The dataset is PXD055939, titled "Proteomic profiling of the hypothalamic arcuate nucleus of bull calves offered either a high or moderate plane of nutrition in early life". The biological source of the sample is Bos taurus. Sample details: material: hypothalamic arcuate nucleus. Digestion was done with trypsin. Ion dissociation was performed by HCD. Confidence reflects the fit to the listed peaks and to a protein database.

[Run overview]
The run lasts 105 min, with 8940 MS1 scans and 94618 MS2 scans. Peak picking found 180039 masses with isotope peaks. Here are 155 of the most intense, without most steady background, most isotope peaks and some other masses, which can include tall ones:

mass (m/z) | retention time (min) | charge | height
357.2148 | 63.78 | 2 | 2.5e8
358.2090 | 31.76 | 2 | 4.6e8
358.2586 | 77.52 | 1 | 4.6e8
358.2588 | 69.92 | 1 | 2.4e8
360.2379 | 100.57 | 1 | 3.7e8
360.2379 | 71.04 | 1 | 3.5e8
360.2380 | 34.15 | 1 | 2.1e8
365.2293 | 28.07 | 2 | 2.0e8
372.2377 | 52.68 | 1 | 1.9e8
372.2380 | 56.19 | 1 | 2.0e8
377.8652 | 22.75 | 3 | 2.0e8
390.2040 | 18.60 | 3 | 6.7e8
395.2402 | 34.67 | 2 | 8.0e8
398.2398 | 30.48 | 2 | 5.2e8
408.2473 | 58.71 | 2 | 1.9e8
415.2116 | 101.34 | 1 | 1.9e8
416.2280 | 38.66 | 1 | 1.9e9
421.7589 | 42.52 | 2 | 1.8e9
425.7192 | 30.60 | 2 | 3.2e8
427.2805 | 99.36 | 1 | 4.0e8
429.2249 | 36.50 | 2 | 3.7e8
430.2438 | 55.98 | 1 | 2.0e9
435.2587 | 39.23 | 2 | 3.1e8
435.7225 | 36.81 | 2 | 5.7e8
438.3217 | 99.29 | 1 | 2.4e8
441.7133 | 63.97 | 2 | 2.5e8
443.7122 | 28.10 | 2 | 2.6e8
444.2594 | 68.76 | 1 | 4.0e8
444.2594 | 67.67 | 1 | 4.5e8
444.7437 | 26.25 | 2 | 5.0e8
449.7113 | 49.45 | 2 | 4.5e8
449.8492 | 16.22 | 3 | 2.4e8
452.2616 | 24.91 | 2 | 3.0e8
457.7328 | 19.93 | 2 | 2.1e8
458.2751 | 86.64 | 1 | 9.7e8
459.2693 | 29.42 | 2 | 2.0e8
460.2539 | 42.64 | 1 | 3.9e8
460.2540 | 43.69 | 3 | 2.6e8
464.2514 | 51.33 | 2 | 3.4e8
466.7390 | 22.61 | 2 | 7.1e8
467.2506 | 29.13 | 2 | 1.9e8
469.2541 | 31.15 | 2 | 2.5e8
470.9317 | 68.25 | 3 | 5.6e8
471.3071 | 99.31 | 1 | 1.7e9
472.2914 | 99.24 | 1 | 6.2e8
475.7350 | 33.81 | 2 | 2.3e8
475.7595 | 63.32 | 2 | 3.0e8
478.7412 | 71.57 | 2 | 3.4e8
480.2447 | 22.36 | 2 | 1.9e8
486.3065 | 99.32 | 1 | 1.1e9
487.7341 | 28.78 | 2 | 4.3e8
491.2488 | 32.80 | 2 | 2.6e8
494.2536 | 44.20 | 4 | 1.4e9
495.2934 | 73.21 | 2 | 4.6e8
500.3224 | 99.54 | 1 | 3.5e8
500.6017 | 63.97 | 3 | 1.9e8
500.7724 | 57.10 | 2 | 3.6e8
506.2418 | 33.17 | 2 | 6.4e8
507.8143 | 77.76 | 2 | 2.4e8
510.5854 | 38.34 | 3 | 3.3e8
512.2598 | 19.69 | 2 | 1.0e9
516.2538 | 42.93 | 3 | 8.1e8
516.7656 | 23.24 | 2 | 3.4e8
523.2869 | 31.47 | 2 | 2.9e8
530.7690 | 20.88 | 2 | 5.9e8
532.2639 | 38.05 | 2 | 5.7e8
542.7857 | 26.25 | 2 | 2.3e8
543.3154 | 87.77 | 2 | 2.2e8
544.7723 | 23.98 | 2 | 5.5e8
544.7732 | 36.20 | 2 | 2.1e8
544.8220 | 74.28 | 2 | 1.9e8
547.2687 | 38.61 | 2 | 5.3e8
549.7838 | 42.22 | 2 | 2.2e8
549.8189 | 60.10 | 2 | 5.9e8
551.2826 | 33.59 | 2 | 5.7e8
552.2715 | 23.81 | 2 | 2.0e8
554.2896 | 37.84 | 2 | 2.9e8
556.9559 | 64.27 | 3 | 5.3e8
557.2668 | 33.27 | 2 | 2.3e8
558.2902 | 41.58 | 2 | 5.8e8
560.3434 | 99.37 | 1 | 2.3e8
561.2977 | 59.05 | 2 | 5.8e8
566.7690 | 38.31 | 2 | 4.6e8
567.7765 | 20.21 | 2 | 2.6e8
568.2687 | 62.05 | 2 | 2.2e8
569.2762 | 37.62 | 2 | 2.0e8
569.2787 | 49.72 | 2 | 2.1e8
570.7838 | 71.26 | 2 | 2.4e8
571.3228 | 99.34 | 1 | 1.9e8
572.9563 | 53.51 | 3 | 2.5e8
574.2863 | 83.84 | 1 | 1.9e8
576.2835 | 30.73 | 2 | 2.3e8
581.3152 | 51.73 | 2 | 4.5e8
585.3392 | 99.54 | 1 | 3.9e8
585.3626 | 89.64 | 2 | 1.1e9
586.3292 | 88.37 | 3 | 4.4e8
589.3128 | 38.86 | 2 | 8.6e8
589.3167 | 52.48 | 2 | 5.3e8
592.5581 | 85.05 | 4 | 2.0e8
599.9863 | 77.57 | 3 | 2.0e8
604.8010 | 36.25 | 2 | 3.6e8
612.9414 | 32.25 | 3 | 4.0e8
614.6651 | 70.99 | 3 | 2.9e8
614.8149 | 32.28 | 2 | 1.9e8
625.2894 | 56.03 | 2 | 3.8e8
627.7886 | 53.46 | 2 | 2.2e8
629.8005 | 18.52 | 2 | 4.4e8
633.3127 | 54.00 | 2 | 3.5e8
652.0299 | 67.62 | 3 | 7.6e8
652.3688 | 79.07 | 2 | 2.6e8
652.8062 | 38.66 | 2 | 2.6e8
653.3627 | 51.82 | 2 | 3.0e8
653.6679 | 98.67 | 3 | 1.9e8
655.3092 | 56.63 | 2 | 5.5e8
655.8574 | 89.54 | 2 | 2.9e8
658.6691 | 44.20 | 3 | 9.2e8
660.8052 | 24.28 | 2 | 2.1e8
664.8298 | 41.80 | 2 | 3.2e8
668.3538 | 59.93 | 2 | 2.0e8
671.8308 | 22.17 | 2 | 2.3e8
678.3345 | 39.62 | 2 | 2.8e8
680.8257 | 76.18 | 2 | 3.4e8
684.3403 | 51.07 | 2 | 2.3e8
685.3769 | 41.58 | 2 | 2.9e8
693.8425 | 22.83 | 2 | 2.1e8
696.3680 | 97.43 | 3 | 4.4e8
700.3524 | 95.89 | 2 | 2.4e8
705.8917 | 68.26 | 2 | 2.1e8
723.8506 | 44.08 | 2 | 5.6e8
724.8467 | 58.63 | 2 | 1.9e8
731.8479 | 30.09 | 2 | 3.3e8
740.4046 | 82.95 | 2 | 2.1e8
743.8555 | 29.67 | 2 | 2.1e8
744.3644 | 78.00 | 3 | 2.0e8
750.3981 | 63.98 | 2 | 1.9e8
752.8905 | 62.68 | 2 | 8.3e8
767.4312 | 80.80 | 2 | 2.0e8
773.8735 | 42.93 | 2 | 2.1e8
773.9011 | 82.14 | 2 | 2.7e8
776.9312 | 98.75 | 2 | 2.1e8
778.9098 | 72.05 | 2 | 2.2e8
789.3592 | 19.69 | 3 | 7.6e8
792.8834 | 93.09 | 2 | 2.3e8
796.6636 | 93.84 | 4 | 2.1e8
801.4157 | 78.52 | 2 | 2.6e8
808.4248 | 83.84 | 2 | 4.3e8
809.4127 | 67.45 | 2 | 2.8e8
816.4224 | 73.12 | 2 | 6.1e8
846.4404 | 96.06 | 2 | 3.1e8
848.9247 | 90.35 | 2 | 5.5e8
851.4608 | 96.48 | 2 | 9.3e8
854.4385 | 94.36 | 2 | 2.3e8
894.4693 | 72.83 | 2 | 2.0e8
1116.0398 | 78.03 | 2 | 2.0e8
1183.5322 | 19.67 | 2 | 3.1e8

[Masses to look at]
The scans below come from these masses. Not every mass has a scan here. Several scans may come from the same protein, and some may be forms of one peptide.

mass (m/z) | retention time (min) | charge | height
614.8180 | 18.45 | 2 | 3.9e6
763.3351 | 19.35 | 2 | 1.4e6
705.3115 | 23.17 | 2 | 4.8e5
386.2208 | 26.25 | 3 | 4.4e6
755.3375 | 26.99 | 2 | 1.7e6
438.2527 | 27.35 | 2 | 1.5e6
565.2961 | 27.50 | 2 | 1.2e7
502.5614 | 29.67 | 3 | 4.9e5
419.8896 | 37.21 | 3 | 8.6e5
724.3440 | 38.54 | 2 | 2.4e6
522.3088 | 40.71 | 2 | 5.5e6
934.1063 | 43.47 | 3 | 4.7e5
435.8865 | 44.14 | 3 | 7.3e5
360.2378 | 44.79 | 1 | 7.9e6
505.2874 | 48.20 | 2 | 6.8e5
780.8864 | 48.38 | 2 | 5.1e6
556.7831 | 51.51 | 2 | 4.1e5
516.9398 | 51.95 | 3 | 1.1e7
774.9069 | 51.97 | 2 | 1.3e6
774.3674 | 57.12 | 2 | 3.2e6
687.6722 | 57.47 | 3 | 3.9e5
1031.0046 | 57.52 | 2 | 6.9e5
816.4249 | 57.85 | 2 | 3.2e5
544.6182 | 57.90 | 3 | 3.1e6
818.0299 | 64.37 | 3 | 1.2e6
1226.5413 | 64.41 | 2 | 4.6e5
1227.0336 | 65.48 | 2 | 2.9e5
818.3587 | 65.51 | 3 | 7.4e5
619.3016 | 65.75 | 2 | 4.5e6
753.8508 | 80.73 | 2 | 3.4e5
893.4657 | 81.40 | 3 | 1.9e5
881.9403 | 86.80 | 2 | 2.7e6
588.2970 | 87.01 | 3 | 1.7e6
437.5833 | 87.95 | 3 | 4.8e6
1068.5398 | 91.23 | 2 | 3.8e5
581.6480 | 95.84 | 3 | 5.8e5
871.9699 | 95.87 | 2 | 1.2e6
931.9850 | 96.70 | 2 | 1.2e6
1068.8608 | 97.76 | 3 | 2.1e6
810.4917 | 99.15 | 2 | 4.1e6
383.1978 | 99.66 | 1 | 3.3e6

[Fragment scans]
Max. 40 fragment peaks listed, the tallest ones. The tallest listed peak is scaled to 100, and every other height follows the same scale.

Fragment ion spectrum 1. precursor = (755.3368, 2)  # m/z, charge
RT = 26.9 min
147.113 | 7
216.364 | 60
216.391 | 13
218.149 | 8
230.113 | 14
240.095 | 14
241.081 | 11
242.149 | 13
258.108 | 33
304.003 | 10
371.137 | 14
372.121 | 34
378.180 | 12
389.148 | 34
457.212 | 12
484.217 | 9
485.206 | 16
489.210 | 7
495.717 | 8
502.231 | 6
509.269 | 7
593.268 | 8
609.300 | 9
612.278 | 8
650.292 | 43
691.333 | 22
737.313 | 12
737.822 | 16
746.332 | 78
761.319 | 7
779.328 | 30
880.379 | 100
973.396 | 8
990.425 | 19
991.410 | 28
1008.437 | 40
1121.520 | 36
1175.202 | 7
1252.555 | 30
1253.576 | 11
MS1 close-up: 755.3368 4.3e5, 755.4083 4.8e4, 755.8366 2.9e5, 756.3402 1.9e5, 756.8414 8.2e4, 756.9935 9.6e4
Rank 1: QEMLQTEGSQC[Carbamidomethyl]AK - near certain
Protein: V-type proton ATPase subunit H (ATP6V1H, O46563)
Peak labels: y1 at 147.113, y2 at 218.149, a2 at 230.113, b2-H2O at 240.095, b2-NH3 at 241.081, internal LQ at 242.149, b2 at 258.108, b3-H2O at 371.137, b3-NH3 at 372.121, y3 at 378.180, b3 at 389.148, b4-H2O at 484.217, b4-NH3 at 485.206, y4-NH3 at 489.210, y9-H2O^2 at 495.717, b4 at 502.231, y5 at 593.268, b5-H2O at 612.278, y6 at 650.292, p-H2O^2 at 746.332, y7-H2O at 761.319, y7 at 779.328, y8 at 880.379, y9-H2O at 990.425, y9-NH3 at 991.410, y9 at 1008.437, y10 at 1121.520, y11 at 1252.555

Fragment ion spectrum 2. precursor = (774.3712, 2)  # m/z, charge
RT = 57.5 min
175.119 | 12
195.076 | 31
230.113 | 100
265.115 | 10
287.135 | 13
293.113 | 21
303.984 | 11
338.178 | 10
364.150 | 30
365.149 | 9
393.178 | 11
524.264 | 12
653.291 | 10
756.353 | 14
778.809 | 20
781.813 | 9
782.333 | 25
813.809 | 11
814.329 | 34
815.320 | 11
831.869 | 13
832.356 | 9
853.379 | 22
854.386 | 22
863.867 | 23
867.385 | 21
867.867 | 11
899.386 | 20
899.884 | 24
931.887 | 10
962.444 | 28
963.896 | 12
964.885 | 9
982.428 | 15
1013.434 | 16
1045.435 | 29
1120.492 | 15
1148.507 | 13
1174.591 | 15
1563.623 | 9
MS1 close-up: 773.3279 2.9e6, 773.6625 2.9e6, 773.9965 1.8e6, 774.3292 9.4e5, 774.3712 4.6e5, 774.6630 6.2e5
Rank 1: TGQIWPSDGDSLSGK - toss-up
Protein: BCR activator of RhoGEF and GTPase (BCR, A0A3Q1M4M7), if the peptide is right
Peak labels: b3 at 287.135, b8-H2O at 867.385, y10 at 962.444, y11 at 1148.507

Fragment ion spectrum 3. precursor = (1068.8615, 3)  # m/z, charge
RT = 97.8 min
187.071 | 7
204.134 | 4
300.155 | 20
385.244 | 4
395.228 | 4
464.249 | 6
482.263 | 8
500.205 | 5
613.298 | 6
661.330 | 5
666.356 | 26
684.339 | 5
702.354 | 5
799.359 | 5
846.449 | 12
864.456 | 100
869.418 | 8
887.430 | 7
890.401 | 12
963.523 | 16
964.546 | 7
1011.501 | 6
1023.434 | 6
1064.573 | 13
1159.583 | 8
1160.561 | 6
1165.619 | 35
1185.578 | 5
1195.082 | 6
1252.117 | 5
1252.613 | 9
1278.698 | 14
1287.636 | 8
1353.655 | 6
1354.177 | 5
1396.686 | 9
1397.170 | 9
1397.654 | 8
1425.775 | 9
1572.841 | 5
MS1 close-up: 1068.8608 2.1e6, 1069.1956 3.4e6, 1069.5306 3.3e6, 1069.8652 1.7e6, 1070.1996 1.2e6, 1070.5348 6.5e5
Rank 1: EGLLSMANAGSNTNGSQFFITTVPTPHLDGK - near certain
Protein: Peptidyl-prolyl cis-trans isomerase D (PPID, P26882)
Peak labels: b2 at 187.071, y2 at 204.134, b3 at 300.155, b4-H2O at 395.228, y9^2 at 482.263, b6-H2O at 613.298, internal PTPHLD at 661.330, y6 at 666.356, b7-H2O at 684.339, b7 at 702.354, b8-NH3 at 799.359, y8-H2O at 846.449, y8 at 864.456, b9-H2O at 869.418, b9 at 887.430, y9 at 963.523, y10 at 1064.573, y22^2 at 1159.583, y11 at 1165.619, y23^2 at 1195.082, y24^2 at 1252.117, y24^2 isotope at 1252.613, y12 at 1278.698, y25^2 at 1287.636, y13 at 1425.775, y14 at 1572.841

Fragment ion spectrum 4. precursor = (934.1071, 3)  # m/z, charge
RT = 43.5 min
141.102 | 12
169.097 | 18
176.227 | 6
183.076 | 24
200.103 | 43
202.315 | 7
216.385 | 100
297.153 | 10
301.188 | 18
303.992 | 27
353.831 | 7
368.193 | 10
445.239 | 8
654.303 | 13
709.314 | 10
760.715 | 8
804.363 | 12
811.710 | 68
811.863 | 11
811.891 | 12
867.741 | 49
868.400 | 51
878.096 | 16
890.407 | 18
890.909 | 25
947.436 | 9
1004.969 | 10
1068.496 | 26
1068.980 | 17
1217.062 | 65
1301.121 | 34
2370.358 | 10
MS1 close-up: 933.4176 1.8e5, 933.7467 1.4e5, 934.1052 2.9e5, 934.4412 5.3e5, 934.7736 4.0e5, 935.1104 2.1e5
Rank 1: AQPAPAEGADLPAADEPEARPDGEGSPGK - very likely
Protein: BCR activator of RhoGEF and GTPase (BCR, A0A3Q1M4M7)
Peak labels: b2-NH3 at 183.076, b2 at 200.103, b3 at 297.153, y3 at 301.188, b4 at 368.193, y5 at 445.239, y27^3 at 867.741, y18^2 at 890.407, y18^2 isotope at 890.909, y22^2 at 1068.496, y25^2 at 1217.062

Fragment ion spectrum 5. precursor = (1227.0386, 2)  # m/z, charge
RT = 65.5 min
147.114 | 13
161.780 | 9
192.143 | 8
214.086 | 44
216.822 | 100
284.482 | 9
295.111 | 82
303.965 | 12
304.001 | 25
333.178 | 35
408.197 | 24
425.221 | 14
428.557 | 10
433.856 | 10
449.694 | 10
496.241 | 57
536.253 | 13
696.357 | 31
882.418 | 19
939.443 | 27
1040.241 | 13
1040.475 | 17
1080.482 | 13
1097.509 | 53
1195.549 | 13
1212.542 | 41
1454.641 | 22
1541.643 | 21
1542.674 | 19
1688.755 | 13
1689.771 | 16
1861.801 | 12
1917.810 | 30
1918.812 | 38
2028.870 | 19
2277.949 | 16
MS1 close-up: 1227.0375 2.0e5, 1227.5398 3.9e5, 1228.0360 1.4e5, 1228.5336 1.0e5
Rank 1: FM[Oxidation]IQGGDFSNQN[Deamidated]GTGGESIYGEK - very likely
Protein: Peptidyl-prolyl cis-trans isomerase D (PPID, P26882)
Peak labels: y1 at 147.114, b2 at 295.111, y3 at 333.178, b3 at 408.197, y4 at 496.241, b4 at 536.253, y6 at 696.357, y8 at 882.418, y9 at 939.443, y10 at 1040.475, y11-NH3 at 1080.482, y11 at 1097.509, y12 at 1212.542, y14 at 1454.641, y16 at 1688.755, y16 isotope at 1689.771, y19 at 1917.810, y19 isotope at 1918.812, y20-NH3 at 2028.870

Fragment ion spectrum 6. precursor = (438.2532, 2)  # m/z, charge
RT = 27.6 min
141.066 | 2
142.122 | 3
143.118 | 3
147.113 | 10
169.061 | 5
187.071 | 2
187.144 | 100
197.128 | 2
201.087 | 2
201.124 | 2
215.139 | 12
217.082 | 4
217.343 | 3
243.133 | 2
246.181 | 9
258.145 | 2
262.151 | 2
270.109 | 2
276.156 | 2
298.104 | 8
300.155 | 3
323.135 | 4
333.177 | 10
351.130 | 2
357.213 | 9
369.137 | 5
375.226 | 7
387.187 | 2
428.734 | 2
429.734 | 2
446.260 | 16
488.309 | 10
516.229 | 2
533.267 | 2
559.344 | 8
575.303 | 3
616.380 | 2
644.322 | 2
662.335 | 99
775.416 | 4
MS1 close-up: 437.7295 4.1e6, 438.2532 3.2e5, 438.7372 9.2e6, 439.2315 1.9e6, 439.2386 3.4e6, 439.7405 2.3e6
Rank 1: SEAVLEVK with an M+1 precursor - toss-up
Peak labels: y1 at 147.113, b2 at 217.082, y2 at 246.181, b3-H2O at 270.109, y3-H2O at 357.213, y3 at 375.226, b4 at 387.187, y4 at 488.309

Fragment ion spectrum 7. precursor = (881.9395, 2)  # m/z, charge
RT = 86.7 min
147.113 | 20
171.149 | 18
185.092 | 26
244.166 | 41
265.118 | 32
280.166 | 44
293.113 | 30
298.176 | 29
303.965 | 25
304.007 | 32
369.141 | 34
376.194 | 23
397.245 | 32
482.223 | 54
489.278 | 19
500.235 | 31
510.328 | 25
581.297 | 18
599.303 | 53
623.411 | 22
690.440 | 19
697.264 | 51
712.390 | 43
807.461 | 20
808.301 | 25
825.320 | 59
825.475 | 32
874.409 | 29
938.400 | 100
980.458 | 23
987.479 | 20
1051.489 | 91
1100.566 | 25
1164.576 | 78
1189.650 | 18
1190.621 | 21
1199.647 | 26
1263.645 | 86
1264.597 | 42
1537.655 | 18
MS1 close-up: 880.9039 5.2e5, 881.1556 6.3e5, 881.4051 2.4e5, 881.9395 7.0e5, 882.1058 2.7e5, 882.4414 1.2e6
Rank 1: SDPSIVLLLQC[Carbamidomethyl]DM[Oxidation]QK - near certain
Protein: Hippocalcin-like protein 4 (HPCAL4, P29104)
Peak labels: y1 at 147.113, internal PS at 185.092, internal PSI-H2O at 280.166, internal PSI at 298.176, b4-H2O at 369.141, internal PSIV at 397.245, b5-H2O at 482.223, b5 at 500.235, internal PSIVL at 510.328, b6-H2O at 581.297, b6 at 599.303, internal PSIVLL at 623.411, y5 at 697.264, b7 at 712.390, b8-H2O at 807.461, y6-NH3 at 808.301, y6 at 825.320, b8 at 825.475, y7-CH4SO at 874.409, y7 at 938.400, y8 at 1051.489, y9 at 1164.576, y10-CH4SO at 1199.647, y10 at 1263.645

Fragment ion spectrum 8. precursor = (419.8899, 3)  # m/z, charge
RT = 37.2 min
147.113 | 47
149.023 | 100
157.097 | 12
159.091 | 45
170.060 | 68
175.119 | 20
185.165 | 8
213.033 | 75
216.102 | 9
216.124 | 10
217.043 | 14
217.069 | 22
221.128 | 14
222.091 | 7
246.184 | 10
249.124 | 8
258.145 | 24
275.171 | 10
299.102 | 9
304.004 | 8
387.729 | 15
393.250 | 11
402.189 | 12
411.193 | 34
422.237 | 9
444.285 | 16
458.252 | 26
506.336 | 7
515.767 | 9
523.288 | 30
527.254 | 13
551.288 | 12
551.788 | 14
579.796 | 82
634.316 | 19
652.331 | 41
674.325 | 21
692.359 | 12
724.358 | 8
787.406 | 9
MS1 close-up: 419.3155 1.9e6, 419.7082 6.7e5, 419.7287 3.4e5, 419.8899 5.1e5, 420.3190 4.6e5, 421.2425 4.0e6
Rank 1: VGADLQDDIRR - near certain
Protein: Mitochondrial enolase superfamily member 1 (ENOSF1, Q2KIA9)
Peak labels: b2 at 157.097, y1 at 175.119, y7^2 at 458.252, y8^2 at 515.767, y9^2 at 551.288, y9^2 isotope at 551.788, y10^2 at 579.796

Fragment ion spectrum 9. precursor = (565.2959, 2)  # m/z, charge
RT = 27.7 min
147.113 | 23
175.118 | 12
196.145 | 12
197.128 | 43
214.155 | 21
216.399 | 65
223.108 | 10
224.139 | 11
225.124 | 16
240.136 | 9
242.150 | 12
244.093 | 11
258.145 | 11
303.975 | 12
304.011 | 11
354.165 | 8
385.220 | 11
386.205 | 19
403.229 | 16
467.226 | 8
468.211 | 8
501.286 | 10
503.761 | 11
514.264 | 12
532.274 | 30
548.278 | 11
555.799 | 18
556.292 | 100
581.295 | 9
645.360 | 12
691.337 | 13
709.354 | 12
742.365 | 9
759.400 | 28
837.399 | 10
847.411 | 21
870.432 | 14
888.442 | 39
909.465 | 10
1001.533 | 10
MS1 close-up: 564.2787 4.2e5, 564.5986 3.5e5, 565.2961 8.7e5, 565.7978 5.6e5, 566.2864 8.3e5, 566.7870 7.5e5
Rank 1: QLENLEQQK - near certain
Protein: V-type proton ATPase subunit H (ATP6V1H, O46563)
Peak labels: y1 at 147.113, a2 at 214.155, b2-H2O at 224.139, b2-NH3 at 225.124, b2 at 242.150, internal EN at 244.093, y2-NH3 at 258.145, b3-NH3 at 354.165, y3-H2O at 385.220, y3-NH3 at 386.205, y3 at 403.229, b4-H2O at 467.226, b4-NH3 at 468.211, y4-H2O at 514.264, y4 at 532.274, p-H2O^2 at 556.292, b5-NH3 at 581.295, y5 at 645.360, b6-H2O at 709.354, y6-NH3 at 742.365, y6 at 759.400, b7-H2O at 837.399, y7-H2O at 870.432, y7 at 888.442, y8 at 1001.533

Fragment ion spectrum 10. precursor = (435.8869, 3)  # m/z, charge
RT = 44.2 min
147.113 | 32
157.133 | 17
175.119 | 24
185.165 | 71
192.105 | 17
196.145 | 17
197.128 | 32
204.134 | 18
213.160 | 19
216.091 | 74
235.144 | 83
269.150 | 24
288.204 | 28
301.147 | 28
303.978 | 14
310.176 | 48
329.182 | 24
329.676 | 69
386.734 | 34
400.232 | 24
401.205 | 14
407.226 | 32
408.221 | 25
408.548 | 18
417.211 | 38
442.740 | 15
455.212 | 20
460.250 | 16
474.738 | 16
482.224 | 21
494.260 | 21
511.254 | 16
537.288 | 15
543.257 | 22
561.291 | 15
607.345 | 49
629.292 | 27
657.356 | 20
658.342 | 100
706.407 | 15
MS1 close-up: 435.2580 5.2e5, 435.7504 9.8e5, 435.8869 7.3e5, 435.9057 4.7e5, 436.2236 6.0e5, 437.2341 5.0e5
Rank 1: QDLFTVHM[Oxidation]AAR with an M+1 precursor - toss-up
Protein: V-type proton ATPase subunit H (ATP6V1H, O46563), if the peptide is right
Peak labels: y1 at 175.119, y5-CH4SO^2 at 269.150, y5^2 at 301.147, a3 at 329.182, y4-CH4SO at 400.232, y7^2 at 401.205, y8-CH4SO^2 at 442.740, y8^2 at 474.738, y5-CH4SO at 537.288

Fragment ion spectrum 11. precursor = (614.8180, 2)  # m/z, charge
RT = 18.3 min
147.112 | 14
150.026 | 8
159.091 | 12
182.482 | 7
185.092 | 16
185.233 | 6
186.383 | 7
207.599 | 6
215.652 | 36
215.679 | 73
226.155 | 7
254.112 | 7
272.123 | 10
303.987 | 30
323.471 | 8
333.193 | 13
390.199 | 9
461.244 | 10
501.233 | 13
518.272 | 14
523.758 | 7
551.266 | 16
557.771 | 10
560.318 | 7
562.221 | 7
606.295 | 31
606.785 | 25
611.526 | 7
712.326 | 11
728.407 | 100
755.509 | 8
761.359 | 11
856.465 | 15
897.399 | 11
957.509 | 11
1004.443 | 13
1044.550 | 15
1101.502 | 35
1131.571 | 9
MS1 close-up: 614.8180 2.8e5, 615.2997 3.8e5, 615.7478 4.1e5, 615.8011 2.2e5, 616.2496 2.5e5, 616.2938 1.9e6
Rank 1: PSSTQPAVSQAR - near certain
Protein: NADH dehydrogenase [ubiquinone] iron-sulfur protein 7, mitochondrial (NDUFS7, P42026)
Peak labels: b2 at 185.092, b3-H2O at 254.112, b3 at 272.123, y4 at 461.244, b5 at 501.233, y11-NH3^2 at 557.771, y5 at 560.318, p-NH3^2 at 606.295, y7 at 728.407, y8 at 856.465, y9 at 957.509, y10 at 1044.550, y11 at 1131.571

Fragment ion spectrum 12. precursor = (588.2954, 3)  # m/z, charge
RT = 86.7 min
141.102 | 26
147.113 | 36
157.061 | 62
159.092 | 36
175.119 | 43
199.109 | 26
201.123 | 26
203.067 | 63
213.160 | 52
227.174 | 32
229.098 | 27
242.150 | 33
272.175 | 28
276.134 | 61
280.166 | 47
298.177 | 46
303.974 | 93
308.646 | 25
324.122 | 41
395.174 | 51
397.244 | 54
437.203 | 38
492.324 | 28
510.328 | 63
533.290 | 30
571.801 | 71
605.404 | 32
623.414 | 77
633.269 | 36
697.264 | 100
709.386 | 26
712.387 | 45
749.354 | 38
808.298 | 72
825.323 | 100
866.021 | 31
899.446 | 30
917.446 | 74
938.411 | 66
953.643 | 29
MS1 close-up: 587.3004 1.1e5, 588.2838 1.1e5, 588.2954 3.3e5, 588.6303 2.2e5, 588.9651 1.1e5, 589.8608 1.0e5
Same neutral mass as scan 7, at another charge and at about the same time. The peaks in common include that scan's b7, y1, y5, y6 and y7.
Rank 1: SDPSIVLLLQC[Carbamidomethyl]DM[Oxidation]QK - very likely
Protein: Hippocalcin-like protein 4 (HPCAL4, P29104)
Peak labels: y1 at 147.113, b2 at 203.067, internal PSI-H2O at 280.166, internal PSI at 298.177, internal PSIV at 397.244, internal PSIVL at 510.328, internal PSIVLL at 623.414, y5-CH4SO at 633.269, y5 at 697.264, b7 at 712.387, y6-NH3 at 808.298, y6 at 825.323, y7 at 938.411

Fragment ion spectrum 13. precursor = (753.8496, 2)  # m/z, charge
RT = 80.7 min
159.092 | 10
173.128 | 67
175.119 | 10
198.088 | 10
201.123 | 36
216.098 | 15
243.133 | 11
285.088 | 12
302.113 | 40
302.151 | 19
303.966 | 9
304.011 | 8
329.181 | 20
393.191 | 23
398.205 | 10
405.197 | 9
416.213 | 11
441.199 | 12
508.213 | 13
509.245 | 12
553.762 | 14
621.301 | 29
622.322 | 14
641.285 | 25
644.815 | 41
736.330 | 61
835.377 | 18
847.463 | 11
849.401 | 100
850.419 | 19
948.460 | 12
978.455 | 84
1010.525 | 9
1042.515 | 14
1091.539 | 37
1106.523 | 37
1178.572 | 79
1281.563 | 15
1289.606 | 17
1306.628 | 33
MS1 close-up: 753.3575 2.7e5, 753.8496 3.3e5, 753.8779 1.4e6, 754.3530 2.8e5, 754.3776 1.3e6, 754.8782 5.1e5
Rank 1: WDVPEAVEWM[Oxidation]TK - very likely
Protein: Mitochondrial enolase superfamily member 1 (ENOSF1, Q2KIA9)
Peak labels: W immonium at 159.092, b2 at 302.113, y6^2 at 405.197, y9^2 at 553.762, y9-CH4SO at 1042.515, y9 at 1106.523
Further peaks fit a co-eluting peptide: TVQSLEIDLDSMR (2+), giving y1 at 175.119, b2 at 201.123, b3 at 329.181, y3 at 393.191, b4 at 416.213, y5 at 621.301, y6 at 736.330, y8 at 978.455, y9 at 1091.539, y10 at 1178.572, y11 at 1306.628

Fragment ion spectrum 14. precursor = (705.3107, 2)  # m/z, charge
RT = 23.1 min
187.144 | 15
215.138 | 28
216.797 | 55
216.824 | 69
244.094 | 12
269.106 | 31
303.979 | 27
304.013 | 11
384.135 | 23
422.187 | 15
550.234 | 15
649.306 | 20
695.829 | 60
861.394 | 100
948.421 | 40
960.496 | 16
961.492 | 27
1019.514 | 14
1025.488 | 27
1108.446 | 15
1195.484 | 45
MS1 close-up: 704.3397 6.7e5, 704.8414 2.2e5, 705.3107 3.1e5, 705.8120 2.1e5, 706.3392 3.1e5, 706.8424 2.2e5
Rank 1: ITSC[Carbamidomethyl]SPDVQC[Carbamidomethyl]SR - near certain
Protein: (E3-independent) E2 ubiquitin-conjugating enzyme (UBE2O, F1N3I3)
Peak labels: a2 at 187.144, b2 at 215.138, y3 at 422.187, y4 at 550.234, y5 at 649.306, y7 at 861.394, y8 at 948.421, y9 at 1108.446, y10 at 1195.484

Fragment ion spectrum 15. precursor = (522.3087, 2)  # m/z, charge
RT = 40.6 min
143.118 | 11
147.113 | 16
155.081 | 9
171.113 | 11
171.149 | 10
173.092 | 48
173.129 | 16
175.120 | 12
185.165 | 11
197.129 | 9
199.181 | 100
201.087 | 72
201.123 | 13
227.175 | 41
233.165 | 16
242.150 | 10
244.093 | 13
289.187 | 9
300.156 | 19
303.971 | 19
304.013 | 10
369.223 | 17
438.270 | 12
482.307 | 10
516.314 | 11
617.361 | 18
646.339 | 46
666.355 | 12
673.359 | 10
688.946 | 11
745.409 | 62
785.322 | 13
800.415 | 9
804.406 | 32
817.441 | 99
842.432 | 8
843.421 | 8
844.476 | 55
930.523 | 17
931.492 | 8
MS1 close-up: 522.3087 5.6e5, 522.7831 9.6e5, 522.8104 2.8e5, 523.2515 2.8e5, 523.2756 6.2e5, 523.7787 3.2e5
Rank 1: LLAETLQQK - near certain
Protein: Putative peptidyl-tRNA hydrolase PTRHD1 (PTRHD1, Q3SZ85)
Peak labels: y1 at 147.113, a2 at 199.181, b2 at 227.175, y4 at 516.314, y5 at 617.361, y7-NH3 at 800.415, y7 at 817.441, y8 at 930.523
Further peaks fit a co-eluting peptide: AEVVDEIAAK (2+), giving b2 at 201.087, y3 at 289.187, b3 at 300.156, y6 at 646.339, y7 at 745.409, y8 at 844.476

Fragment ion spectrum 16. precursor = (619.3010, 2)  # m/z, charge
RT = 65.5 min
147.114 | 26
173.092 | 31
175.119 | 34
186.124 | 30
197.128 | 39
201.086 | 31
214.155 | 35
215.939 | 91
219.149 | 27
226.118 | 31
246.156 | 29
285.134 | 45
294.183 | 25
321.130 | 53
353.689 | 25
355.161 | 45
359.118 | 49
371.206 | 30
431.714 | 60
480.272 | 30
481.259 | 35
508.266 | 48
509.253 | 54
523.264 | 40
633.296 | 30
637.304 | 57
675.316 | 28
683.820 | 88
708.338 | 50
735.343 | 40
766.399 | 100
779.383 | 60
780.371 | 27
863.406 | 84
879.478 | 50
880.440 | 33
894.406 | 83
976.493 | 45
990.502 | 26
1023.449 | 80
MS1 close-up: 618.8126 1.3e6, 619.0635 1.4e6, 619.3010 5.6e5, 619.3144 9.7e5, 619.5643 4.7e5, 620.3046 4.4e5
Rank 1: DDQITLEEFK - very likely
Protein: Hippocalcin-like protein 4 (HPCAL4, P29104)
Peak labels: y1 at 147.114, y2 at 294.183, b3 at 359.118, y6 at 766.399, y7 at 879.478, y8-NH3 at 990.502

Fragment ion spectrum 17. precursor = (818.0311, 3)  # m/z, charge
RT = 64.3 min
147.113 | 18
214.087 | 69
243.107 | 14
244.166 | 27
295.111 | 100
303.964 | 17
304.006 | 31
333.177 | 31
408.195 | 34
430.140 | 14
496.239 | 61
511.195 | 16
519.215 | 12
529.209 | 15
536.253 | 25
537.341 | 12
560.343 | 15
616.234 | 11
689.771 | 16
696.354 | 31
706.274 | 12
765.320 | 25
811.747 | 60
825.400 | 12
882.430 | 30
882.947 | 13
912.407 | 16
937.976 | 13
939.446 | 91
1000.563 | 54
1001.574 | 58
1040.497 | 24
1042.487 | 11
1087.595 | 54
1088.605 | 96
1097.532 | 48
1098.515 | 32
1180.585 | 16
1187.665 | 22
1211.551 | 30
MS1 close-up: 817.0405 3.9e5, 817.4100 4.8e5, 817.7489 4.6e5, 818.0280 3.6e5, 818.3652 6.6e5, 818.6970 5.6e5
Against scan 5, this peptide measures about 0.99 Da lighter. Shared peaks include that scan's y1, y3, y4, y6, y8, y9, y10 and y11. Shifted by that mass: scan 5's y12 to 1211.551.
Rank 1: FM[Oxidation]IQGGDFSNQNGTGGESIYGEK - near certain
Protein: Peptidyl-prolyl cis-trans isomerase D (PPID, P26882)
Peak labels: y1 at 147.113, internal NQ at 243.107, b2 at 295.111, y3 at 333.177, b3 at 408.195, y4 at 496.239, b4 at 536.253, y6 at 696.354, b7 at 765.320, y7 at 825.400, y8 at 882.430, b8 at 912.407, y9 at 939.446, y10 at 1040.497, y11 at 1097.532, y12 at 1211.551

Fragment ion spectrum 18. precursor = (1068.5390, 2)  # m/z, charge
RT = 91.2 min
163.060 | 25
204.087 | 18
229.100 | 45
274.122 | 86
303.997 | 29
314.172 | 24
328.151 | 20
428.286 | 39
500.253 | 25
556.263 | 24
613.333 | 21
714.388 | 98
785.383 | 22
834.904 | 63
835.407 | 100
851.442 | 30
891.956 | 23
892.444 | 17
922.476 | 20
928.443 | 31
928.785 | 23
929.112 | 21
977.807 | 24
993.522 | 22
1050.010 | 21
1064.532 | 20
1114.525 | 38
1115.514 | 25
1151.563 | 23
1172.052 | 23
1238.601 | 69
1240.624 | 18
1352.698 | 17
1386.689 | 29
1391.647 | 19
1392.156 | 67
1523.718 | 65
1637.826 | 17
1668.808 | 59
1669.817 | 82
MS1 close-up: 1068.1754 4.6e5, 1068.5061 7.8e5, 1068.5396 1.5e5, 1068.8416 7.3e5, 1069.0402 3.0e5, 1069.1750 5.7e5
Rank 1: ALEWLGDISSGGSTGYNPALK - very likely
Protein: Ig-like domain-containing protein (LOC104968484, G3N188)
Peak labels: b3 at 314.172, y4 at 428.286, b4 at 500.253, b5 at 613.333, b7 at 785.383, y11 at 1064.532, y12 at 1151.563, y13 at 1238.601, y16 at 1523.718

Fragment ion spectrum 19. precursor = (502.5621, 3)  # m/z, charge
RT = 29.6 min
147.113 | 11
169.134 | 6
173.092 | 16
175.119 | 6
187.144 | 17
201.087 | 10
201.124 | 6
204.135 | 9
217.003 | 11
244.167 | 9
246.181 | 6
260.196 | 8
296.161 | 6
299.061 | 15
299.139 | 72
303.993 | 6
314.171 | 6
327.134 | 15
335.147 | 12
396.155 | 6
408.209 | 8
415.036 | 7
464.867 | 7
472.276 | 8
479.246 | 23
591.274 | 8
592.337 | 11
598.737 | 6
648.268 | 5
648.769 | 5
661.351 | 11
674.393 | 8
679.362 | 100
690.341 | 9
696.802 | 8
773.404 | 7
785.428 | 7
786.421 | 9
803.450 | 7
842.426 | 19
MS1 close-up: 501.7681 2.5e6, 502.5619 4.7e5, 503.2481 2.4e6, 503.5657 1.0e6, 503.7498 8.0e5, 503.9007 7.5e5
Rank 1: IPVTDHTYEDC[Carbamidomethyl]R - very likely
Protein: Lysophosphatidylcholine acyltransferase 2 (LPCAT2, E1B770)
Peak labels: y1 at 175.119, y2 at 335.147, y11^3 at 464.867, y9^2 at 598.737, y10^2 at 648.268, y10^2 isotope at 648.769, y11^2 at 696.802
Further peaks fit a co-eluting peptide: YYSIASSSK (2+), giving y1 at 147.113, b2 at 327.134, y4 at 408.209, y5 at 479.246, y7 at 679.362, y8 at 842.426

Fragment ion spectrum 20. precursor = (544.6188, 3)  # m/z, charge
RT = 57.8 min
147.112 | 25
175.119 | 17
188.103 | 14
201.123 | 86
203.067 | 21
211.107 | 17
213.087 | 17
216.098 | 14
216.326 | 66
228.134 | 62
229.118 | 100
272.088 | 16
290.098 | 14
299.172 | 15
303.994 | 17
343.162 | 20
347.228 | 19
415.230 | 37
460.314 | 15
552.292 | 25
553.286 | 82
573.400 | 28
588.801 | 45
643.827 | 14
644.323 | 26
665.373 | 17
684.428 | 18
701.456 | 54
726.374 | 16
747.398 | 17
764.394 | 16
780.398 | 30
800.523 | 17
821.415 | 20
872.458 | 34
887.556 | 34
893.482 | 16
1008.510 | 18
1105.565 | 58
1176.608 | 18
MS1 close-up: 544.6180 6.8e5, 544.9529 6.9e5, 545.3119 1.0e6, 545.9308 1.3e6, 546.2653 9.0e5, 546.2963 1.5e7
Rank 1: DVIQARNAIEDM[Oxidation]IK - very likely
Protein: Poly [ADP-ribose] polymerase (PARP14, F1ML90)
Peak labels: y1 at 147.112, internal NAI at 299.172, y9^2 at 553.286, y10^2 at 588.801, y11-H2O^2 at 643.827, y11-NH3^2 at 644.323, b6-H2O at 665.373, y6 at 764.394, b7-NH3 at 780.398, y9 at 1105.565, y10 at 1176.608
Further peaks fit a co-eluting peptide: SDSVQLLTVK (2+), giving b2 at 203.067, b3 at 290.098, y3 at 347.228, y4 at 460.314, y5 at 573.400, y6 at 701.456, y7 at 800.523, y8 at 887.556

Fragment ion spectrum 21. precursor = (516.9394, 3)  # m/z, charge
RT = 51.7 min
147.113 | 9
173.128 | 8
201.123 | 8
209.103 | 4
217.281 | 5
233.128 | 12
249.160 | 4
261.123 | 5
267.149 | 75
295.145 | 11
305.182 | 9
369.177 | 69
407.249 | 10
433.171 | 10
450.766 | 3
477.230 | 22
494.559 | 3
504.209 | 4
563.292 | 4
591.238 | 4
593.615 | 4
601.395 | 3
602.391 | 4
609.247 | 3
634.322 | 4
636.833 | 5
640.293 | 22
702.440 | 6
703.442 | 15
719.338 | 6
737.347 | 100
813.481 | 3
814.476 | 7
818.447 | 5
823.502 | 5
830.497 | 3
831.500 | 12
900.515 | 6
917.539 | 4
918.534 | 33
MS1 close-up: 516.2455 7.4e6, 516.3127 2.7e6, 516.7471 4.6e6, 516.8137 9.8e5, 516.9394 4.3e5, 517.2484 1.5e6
Rank 1: LYIKFFPYGDASK - near certain
Protein: Hippocalcin-like protein 4 (HPCAL4, P29104)
Peak labels: y1 at 147.113, internal PY-CO at 233.128, a2 at 249.160, internal PY at 261.123, internal FF-CO at 267.149, internal FF at 295.145, y3 at 305.182, y7^2 at 369.177, internal PYGD at 433.171, y5 at 477.230, internal PYGDA at 504.209, internal PYGDAS at 591.238, y11^2 at 636.833, y6 at 640.293, y7-H2O at 719.338, y7 at 737.347

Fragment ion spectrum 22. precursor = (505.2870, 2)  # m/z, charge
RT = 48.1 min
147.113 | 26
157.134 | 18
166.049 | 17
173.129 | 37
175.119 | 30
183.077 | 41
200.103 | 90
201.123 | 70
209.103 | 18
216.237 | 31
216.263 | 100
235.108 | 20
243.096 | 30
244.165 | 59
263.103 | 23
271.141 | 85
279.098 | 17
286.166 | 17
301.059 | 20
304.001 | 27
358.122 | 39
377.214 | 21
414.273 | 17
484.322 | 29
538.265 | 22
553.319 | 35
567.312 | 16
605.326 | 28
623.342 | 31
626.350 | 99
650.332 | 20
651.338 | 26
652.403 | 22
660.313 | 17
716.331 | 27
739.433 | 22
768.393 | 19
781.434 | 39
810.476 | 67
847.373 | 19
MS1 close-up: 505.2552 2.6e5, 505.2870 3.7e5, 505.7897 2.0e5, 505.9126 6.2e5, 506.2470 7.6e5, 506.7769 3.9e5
Rank 1: AQALPN[Deamidated]GLPK - near certain
Protein: (E3-independent) E2 ubiquitin-conjugating enzyme (UBE2O, F1N3I3)
Peak labels: y1 at 147.113, b2-NH3 at 183.077, b2 at 200.103, y2 at 244.165, b3 at 271.141, y4 at 414.273, y6 at 626.350, y7 at 739.433, y8 at 810.476

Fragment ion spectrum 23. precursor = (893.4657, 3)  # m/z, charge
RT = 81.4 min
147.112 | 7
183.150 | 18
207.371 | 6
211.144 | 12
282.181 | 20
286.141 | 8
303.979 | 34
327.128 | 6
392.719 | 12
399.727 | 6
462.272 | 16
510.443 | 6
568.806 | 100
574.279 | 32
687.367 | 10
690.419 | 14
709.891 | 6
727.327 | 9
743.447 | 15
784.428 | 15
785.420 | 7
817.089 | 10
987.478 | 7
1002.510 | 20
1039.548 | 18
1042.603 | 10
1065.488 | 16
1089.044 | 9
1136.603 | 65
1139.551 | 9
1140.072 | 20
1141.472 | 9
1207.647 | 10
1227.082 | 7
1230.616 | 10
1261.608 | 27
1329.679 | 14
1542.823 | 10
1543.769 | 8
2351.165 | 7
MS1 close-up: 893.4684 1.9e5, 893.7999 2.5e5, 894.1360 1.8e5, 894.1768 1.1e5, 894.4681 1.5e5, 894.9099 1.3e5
Rank 1: EPPPSYEPPAPVPIAPPSAPPLQSSR - very likely
Protein: Secretory carrier-associated membrane protein 3 (SCAMP3, Q58DR5)
Peak labels: internal PI-CO at 183.150, internal PI at 211.144, internal PIA at 282.181, y7^2 at 392.719, internal PPAPV at 462.272, y11^2 at 568.806, y7 at 784.428, y10 at 1039.548, b10 at 1065.488, y11 at 1136.603, y12 at 1207.647, b12 at 1261.608

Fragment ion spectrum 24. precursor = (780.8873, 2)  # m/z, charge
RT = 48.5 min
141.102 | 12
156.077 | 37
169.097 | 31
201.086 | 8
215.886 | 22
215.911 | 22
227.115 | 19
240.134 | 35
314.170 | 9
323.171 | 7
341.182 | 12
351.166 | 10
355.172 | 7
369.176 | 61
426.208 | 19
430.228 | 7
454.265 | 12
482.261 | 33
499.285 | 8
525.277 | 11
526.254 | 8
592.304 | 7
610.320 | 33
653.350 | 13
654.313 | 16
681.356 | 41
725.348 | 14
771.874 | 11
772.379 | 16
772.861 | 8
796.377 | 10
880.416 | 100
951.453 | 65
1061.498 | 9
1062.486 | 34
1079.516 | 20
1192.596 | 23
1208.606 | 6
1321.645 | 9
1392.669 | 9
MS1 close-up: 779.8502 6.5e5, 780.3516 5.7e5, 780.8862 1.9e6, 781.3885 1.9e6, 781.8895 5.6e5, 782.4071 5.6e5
Rank 1: PAAELQAPEEVAQAH - near certain
Protein: Pyridoxal phosphate homeostasis protein (PLPBP, Q3T0G5)
Peak labels: a2 at 141.102, y1 at 156.077, b2 at 169.097, internal AE at 201.086, y2 at 227.115, b3 at 240.134, internal AEL at 314.170, a4 at 341.182, b4-H2O at 351.166, y3 at 355.172, b4 at 369.176, y4 at 426.208, a5 at 454.265, b5 at 482.261, y5 at 525.277, internal PEEVA at 526.254, b6-H2O at 592.304, b6 at 610.320, y6 at 654.313, b7 at 681.356, p-H2O^2 at 771.874, p-NH3^2 at 772.379, y8 at 880.416, y9 at 951.453, y10-H2O at 1061.498, y10-NH3 at 1062.486, y10 at 1079.516, y11 at 1192.596, y12 at 1321.645, y13 at 1392.669

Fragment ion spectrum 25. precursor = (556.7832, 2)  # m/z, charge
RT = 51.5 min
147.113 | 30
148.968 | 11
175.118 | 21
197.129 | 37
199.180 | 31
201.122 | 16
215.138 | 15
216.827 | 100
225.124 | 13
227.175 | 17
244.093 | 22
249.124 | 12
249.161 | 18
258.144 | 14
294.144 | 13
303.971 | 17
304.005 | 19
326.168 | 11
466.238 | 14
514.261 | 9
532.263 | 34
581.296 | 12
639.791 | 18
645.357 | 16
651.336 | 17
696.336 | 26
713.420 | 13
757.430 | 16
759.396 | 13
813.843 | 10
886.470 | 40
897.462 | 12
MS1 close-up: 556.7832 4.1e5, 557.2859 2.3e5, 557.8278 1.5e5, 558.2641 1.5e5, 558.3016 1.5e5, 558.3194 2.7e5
Relative to scan 9, this peptide measures about 17.03 Da lighter. Shared peaks include scan 9's y1, y4, y5 and y6. Moved by the same mass: that scan's b2 to 225.124.
Rank 1: [Gln->pyro-Glu]-QLENLEQQK - near certain
Protein: V-type proton ATPase subunit H (ATP6V1H, O46563)
Peak labels: y1 at 147.113, a2 at 197.129, b2 at 225.124, y2-NH3 at 258.144, a3 at 326.168, y4-H2O at 514.261, y4 at 532.263, b5 at 581.296, y5 at 645.357, y6 at 759.396

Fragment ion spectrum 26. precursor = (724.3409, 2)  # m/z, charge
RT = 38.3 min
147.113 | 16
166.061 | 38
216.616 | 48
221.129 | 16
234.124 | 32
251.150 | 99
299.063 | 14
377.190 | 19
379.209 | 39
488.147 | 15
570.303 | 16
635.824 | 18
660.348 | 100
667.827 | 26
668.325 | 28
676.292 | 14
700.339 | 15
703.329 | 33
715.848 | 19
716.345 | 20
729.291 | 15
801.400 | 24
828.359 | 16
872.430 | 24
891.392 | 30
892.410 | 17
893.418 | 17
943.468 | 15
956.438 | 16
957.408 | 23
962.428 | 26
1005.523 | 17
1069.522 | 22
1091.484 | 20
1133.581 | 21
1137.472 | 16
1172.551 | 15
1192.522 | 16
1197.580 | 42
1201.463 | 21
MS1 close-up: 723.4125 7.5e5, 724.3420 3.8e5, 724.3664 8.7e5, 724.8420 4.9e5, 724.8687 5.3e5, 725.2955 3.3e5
Rank 1: AALTEAGMPESAGDK - very likely
Protein: (E3-independent) E2 ubiquitin-conjugating enzyme (UBE2O, F1N3I3)
Peak labels: y1 at 147.113, y7 at 703.329, y9 at 891.392, y10 at 962.428, y12 at 1192.522
Further peaks fit a co-eluting peptide: IHQIEYAM[Oxidation]EAVK (2+), giving b2 at 251.150, b3 at 379.209, y8 at 956.438, y9 at 1069.522, y10 at 1197.580

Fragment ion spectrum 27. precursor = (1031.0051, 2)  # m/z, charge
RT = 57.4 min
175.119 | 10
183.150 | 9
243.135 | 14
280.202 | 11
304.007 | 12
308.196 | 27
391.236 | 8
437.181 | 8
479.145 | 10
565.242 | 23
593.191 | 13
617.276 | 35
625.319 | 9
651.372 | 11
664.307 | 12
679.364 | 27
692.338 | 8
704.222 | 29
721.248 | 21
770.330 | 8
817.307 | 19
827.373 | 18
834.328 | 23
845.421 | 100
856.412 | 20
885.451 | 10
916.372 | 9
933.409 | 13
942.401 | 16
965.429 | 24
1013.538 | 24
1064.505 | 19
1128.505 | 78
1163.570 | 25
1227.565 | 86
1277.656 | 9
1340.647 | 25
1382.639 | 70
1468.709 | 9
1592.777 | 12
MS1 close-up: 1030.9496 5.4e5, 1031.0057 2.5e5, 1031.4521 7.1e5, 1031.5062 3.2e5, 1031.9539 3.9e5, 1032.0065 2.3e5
Rank 1: IEEPPIPTAEQPAAPEEDK - very likely
Protein: (E3-independent) E2 ubiquitin-conjugating enzyme (UBE2O, F1N3I3)
Peak labels: b2 at 243.135, internal PPI at 308.196, y5 at 617.276, a6 at 651.372, b6 at 679.364, y16^2 at 845.421, y8 at 856.412, y13 at 1382.639, y15 at 1592.777
Further peaks fit a co-eluting peptide: TDM[Oxidation]DNQIVVSDYVQM[Oxidation]DR (2+), giving y1 at 175.119, y3 at 437.181, b4 at 479.145, y4 at 565.242, y5 at 664.307, b6 at 721.248, y6 at 827.373, b7 at 834.328, y7 at 942.401, y10 at 1227.565, y11 at 1340.647, y12 at 1468.709

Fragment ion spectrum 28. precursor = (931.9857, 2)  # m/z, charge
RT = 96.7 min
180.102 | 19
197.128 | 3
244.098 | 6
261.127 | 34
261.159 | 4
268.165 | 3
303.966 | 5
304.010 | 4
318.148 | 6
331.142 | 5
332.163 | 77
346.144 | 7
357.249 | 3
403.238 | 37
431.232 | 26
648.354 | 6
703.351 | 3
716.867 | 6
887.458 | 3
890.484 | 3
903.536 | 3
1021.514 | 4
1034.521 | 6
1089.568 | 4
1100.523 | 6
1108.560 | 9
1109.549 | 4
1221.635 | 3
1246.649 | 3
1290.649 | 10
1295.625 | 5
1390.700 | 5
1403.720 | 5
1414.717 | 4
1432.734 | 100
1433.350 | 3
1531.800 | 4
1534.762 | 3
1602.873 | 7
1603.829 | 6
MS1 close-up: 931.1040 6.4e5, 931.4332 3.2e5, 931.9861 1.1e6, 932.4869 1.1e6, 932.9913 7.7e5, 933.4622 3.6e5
Rank 1: LM[Oxidation]AVPNLSMLETVDSVK - near certain
Protein: Pyridoxal phosphate homeostasis protein (PLPBP, Q3T0G5)
Peak labels: b2-CH4SO at 197.128, b2 at 261.127, b3-CH4SO at 268.165, internal M[Oxidation]AV at 318.148, b3 at 332.163, a4 at 403.238, b4 at 431.232, y6 at 648.354, y13^2 at 716.867, y8 at 890.484, y9 at 1021.514, y10 at 1108.560, y11 at 1221.635, y13-H2O at 1414.717, y13 at 1432.734, y14 at 1531.800
Further peaks fit a co-eluting peptide: AVC[Carbamidomethyl]MLSNTTAIAEAWAR (2+), giving b3 at 331.142, y6 at 703.351, y10 at 1089.568, y12 at 1290.649, y13 at 1403.720, y14 at 1534.762

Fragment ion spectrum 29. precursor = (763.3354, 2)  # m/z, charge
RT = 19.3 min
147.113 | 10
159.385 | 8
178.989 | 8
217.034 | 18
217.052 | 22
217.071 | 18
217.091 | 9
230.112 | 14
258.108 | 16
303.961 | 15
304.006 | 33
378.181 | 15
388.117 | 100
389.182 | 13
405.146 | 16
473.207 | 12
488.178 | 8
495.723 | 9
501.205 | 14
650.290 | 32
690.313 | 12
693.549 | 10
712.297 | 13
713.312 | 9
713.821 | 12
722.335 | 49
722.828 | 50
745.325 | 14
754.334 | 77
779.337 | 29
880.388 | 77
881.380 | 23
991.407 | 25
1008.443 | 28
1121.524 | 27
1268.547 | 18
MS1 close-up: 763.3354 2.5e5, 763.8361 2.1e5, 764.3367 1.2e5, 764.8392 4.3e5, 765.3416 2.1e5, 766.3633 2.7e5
Relative to scan 1, this peptide measures about 16.00 Da heavier. Shared peaks include that scan's b2, y1, y3, y6, y7, y8, y9 and y10. Shifted by that mass: scan 1's b3 to 405.146, y11 to 1268.547.
Rank 1: QEM[Oxidation]LQTEGSQC[Carbamidomethyl]AK - near certain
Protein: V-type proton ATPase subunit H (ATP6V1H, O46563)
Peak labels: y1 at 147.113, a2 at 230.112, b2 at 258.108, y3 at 378.181, b3-NH3 at 388.117, internal M[Oxidation]LQ at 389.182, b3 at 405.146, y9-H2O^2 at 495.723, b4-NH3 at 501.205, y6 at 650.290, y12-H2O^2 at 690.313, p-H2O^2 at 754.334, y7 at 779.337, y8 at 880.388, y9-NH3 at 991.407, y9 at 1008.443, y10 at 1121.524, y11 at 1268.547

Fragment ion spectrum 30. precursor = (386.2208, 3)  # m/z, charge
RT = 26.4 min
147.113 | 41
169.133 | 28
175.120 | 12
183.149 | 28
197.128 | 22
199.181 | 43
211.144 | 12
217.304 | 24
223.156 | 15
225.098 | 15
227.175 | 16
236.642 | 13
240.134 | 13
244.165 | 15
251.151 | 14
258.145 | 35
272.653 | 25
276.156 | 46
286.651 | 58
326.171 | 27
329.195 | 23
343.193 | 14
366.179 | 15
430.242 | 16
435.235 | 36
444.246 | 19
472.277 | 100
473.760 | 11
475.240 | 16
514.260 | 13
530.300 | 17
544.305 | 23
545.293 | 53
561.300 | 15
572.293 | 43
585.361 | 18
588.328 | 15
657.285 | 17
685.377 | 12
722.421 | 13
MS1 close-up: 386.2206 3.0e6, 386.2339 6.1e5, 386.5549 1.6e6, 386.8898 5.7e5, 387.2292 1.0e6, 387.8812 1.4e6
Rank 1: PLSHHIPVEK - near certain
Protein: Mesencephalic astrocyte-derived neurotrophic factor (MANF, P80513)
Peak labels: y1 at 147.113, internal PV-CO at 169.133, a2 at 183.149, internal PV at 197.128, b2 at 211.144, internal HI-CO at 223.156, internal SH at 225.098, y4^2 at 236.642, internal HI at 251.151, y2-H2O at 258.145, y2 at 276.156, b5^2 at 286.651, internal PVE at 326.171, b6^2 at 343.193, y7^2 at 430.242, b4 at 435.235, y4 at 472.277, y8^2 at 473.760, internal LSHH at 475.240, y9^2 at 530.300, b5 at 572.293, y5 at 585.361, b6 at 685.377, y6 at 722.421

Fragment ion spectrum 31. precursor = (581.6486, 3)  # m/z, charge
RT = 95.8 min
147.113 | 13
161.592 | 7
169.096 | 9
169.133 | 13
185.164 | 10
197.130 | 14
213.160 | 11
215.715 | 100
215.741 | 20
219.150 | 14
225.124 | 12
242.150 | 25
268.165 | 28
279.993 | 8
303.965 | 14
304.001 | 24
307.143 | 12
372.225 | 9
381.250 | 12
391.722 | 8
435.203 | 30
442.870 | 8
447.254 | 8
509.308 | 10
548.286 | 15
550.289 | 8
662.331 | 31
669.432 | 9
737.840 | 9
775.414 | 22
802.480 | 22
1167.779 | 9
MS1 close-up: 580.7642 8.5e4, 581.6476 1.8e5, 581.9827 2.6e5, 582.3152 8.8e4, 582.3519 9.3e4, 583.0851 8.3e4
Rank 1: LQPVALSC[Carbamidomethyl]VLNIGAC[Carbamidomethyl]K - near certain
Protein: Peptidyl-prolyl cis-trans isomerase D (PPID, P26882)
Peak labels: y1 at 147.113, b2-NH3 at 225.124, b2 at 242.150, internal PVA at 268.165, y2 at 307.143, internal PVAL at 381.250, y4 at 435.203, b5 at 509.308, y5 at 548.286, y6 at 662.331, y7 at 775.414

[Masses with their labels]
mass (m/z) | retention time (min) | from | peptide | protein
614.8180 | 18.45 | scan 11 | PSSTQPAVSQAR | NDUFS7
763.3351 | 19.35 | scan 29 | QEM[Oxidation]LQTEGSQC[Carbamidomethyl]AK | ATP6V1H
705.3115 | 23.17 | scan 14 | ITSC[Carbamidomethyl]SPDVQC[Carbamidomethyl]SR | UBE2O
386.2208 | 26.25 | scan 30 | PLSHHIPVEK | MANF
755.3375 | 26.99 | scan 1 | QEMLQTEGSQC[Carbamidomethyl]AK | ATP6V1H
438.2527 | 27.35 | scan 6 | SEAVLEVK with an M+1 precursor (uncertain) | -
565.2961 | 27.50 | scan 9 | QLENLEQQK | ATP6V1H
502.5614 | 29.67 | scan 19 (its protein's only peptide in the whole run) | IPVTDHTYEDC[Carbamidomethyl]R | LPCAT2 (rests on one peptide)
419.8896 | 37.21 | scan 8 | VGADLQDDIRR | ENOSF1
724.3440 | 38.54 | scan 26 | AALTEAGMPESAGDK | UBE2O
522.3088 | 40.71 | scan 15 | LLAETLQQK | PTRHD1
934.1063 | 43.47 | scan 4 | AQPAPAEGADLPAADEPEARPDGEGSPGK | BCR
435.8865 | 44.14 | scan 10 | QDLFTVHM[Oxidation]AAR with an M+1 precursor (uncertain) | ATP6V1H, if the peptide is right
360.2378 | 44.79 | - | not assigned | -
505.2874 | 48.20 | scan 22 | AQALPN[Deamidated]GLPK | UBE2O
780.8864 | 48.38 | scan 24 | PAAELQAPEEVAQAH | PLPBP
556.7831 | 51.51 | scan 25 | [Gln->pyro-Glu]-QLENLEQQK | ATP6V1H
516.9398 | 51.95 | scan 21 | LYIKFFPYGDASK | HPCAL4
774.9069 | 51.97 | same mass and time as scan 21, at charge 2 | LYIKFFPYGDASK | HPCAL4
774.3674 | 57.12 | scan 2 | TGQIWPSDGDSLSGK (uncertain) | BCR, if the peptide is right
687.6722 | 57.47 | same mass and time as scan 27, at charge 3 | IEEPPIPTAEQPAAPEEDK | UBE2O
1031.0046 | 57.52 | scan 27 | IEEPPIPTAEQPAAPEEDK | UBE2O
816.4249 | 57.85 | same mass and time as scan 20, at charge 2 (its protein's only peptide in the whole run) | DVIQARNAIEDM[Oxidation]IK | PARP14 (rests on one peptide)
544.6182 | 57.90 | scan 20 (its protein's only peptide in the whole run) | DVIQARNAIEDM[Oxidation]IK | PARP14 (rests on one peptide)
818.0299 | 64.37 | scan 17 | FM[Oxidation]IQGGDFSNQNGTGGESIYGEK | PPID
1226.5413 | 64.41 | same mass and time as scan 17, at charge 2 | FM[Oxidation]IQGGDFSNQNGTGGESIYGEK | PPID
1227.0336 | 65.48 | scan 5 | FM[Oxidation]IQGGDFSNQN[Deamidated]GTGGESIYGEK | PPID
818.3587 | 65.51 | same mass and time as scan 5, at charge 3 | FM[Oxidation]IQGGDFSNQN[Deamidated]GTGGESIYGEK | PPID
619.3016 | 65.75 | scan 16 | DDQITLEEFK | HPCAL4
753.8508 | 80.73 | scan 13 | WDVPEAVEWM[Oxidation]TK | ENOSF1
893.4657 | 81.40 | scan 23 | EPPPSYEPPAPVPIAPPSAPPLQSSR | SCAMP3
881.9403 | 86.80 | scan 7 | SDPSIVLLLQC[Carbamidomethyl]DM[Oxidation]QK | HPCAL4
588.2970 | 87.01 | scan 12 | SDPSIVLLLQC[Carbamidomethyl]DM[Oxidation]QK | HPCAL4
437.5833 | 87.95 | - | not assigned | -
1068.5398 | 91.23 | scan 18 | ALEWLGDISSGGSTGYNPALK | Ig-like domain-containing protein (G3N188)
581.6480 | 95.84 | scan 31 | LQPVALSC[Carbamidomethyl]VLNIGAC[Carbamidomethyl]K | PPID
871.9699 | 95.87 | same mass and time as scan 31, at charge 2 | LQPVALSC[Carbamidomethyl]VLNIGAC[Carbamidomethyl]K | PPID
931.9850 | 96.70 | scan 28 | LM[Oxidation]AVPNLSMLETVDSVK | PLPBP
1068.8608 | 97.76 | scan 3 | EGLLSMANAGSNTNGSQFFITTVPTPHLDGK | PPID
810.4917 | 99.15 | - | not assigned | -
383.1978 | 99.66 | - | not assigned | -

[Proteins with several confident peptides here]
- Scans 1, 9, 25 and 29: 2 peptides of V-type proton ATPase subunit H (ATP6V1H, O46563). These scans cover residues 63-75 and 317-325 of its 483 residues. Scan 10 may belong here too.
- Scans 3, 5, 17 and 31: 3 peptides of Peptidyl-prolyl cis-trans isomerase D (PPID, P26882). These scans cover residues 80-102, 115-145 and 268-283 of its 370 residues.
- Scans 7, 12, 16 and 21: 3 peptides of Hippocalcin-like protein 4 (HPCAL4, P29104). These scans cover residues 51-63, 163-172 and 177-191 of its 191 residues.
- Scans 8 and 13: 2 peptides of Mitochondrial enolase superfamily member 1 (ENOSF1, Q2KIA9). These scans cover residues 223-233 and 255-266 of its 443 residues.
- Scans 14, 22, 26 and 27: 4 peptides of (E3-independent) E2 ubiquitin-conjugating enzyme (UBE2O, F1N3I3). These scans cover residues 395-406, 753-771, 1154-1163 and 1273-1287 of its 1287 residues.
- Scans 24 and 28: 2 peptides of Pyridoxal phosphate homeostasis protein (PLPBP, Q3T0G5). These scans cover residues 105-121 and 259-273 of its 273 residues.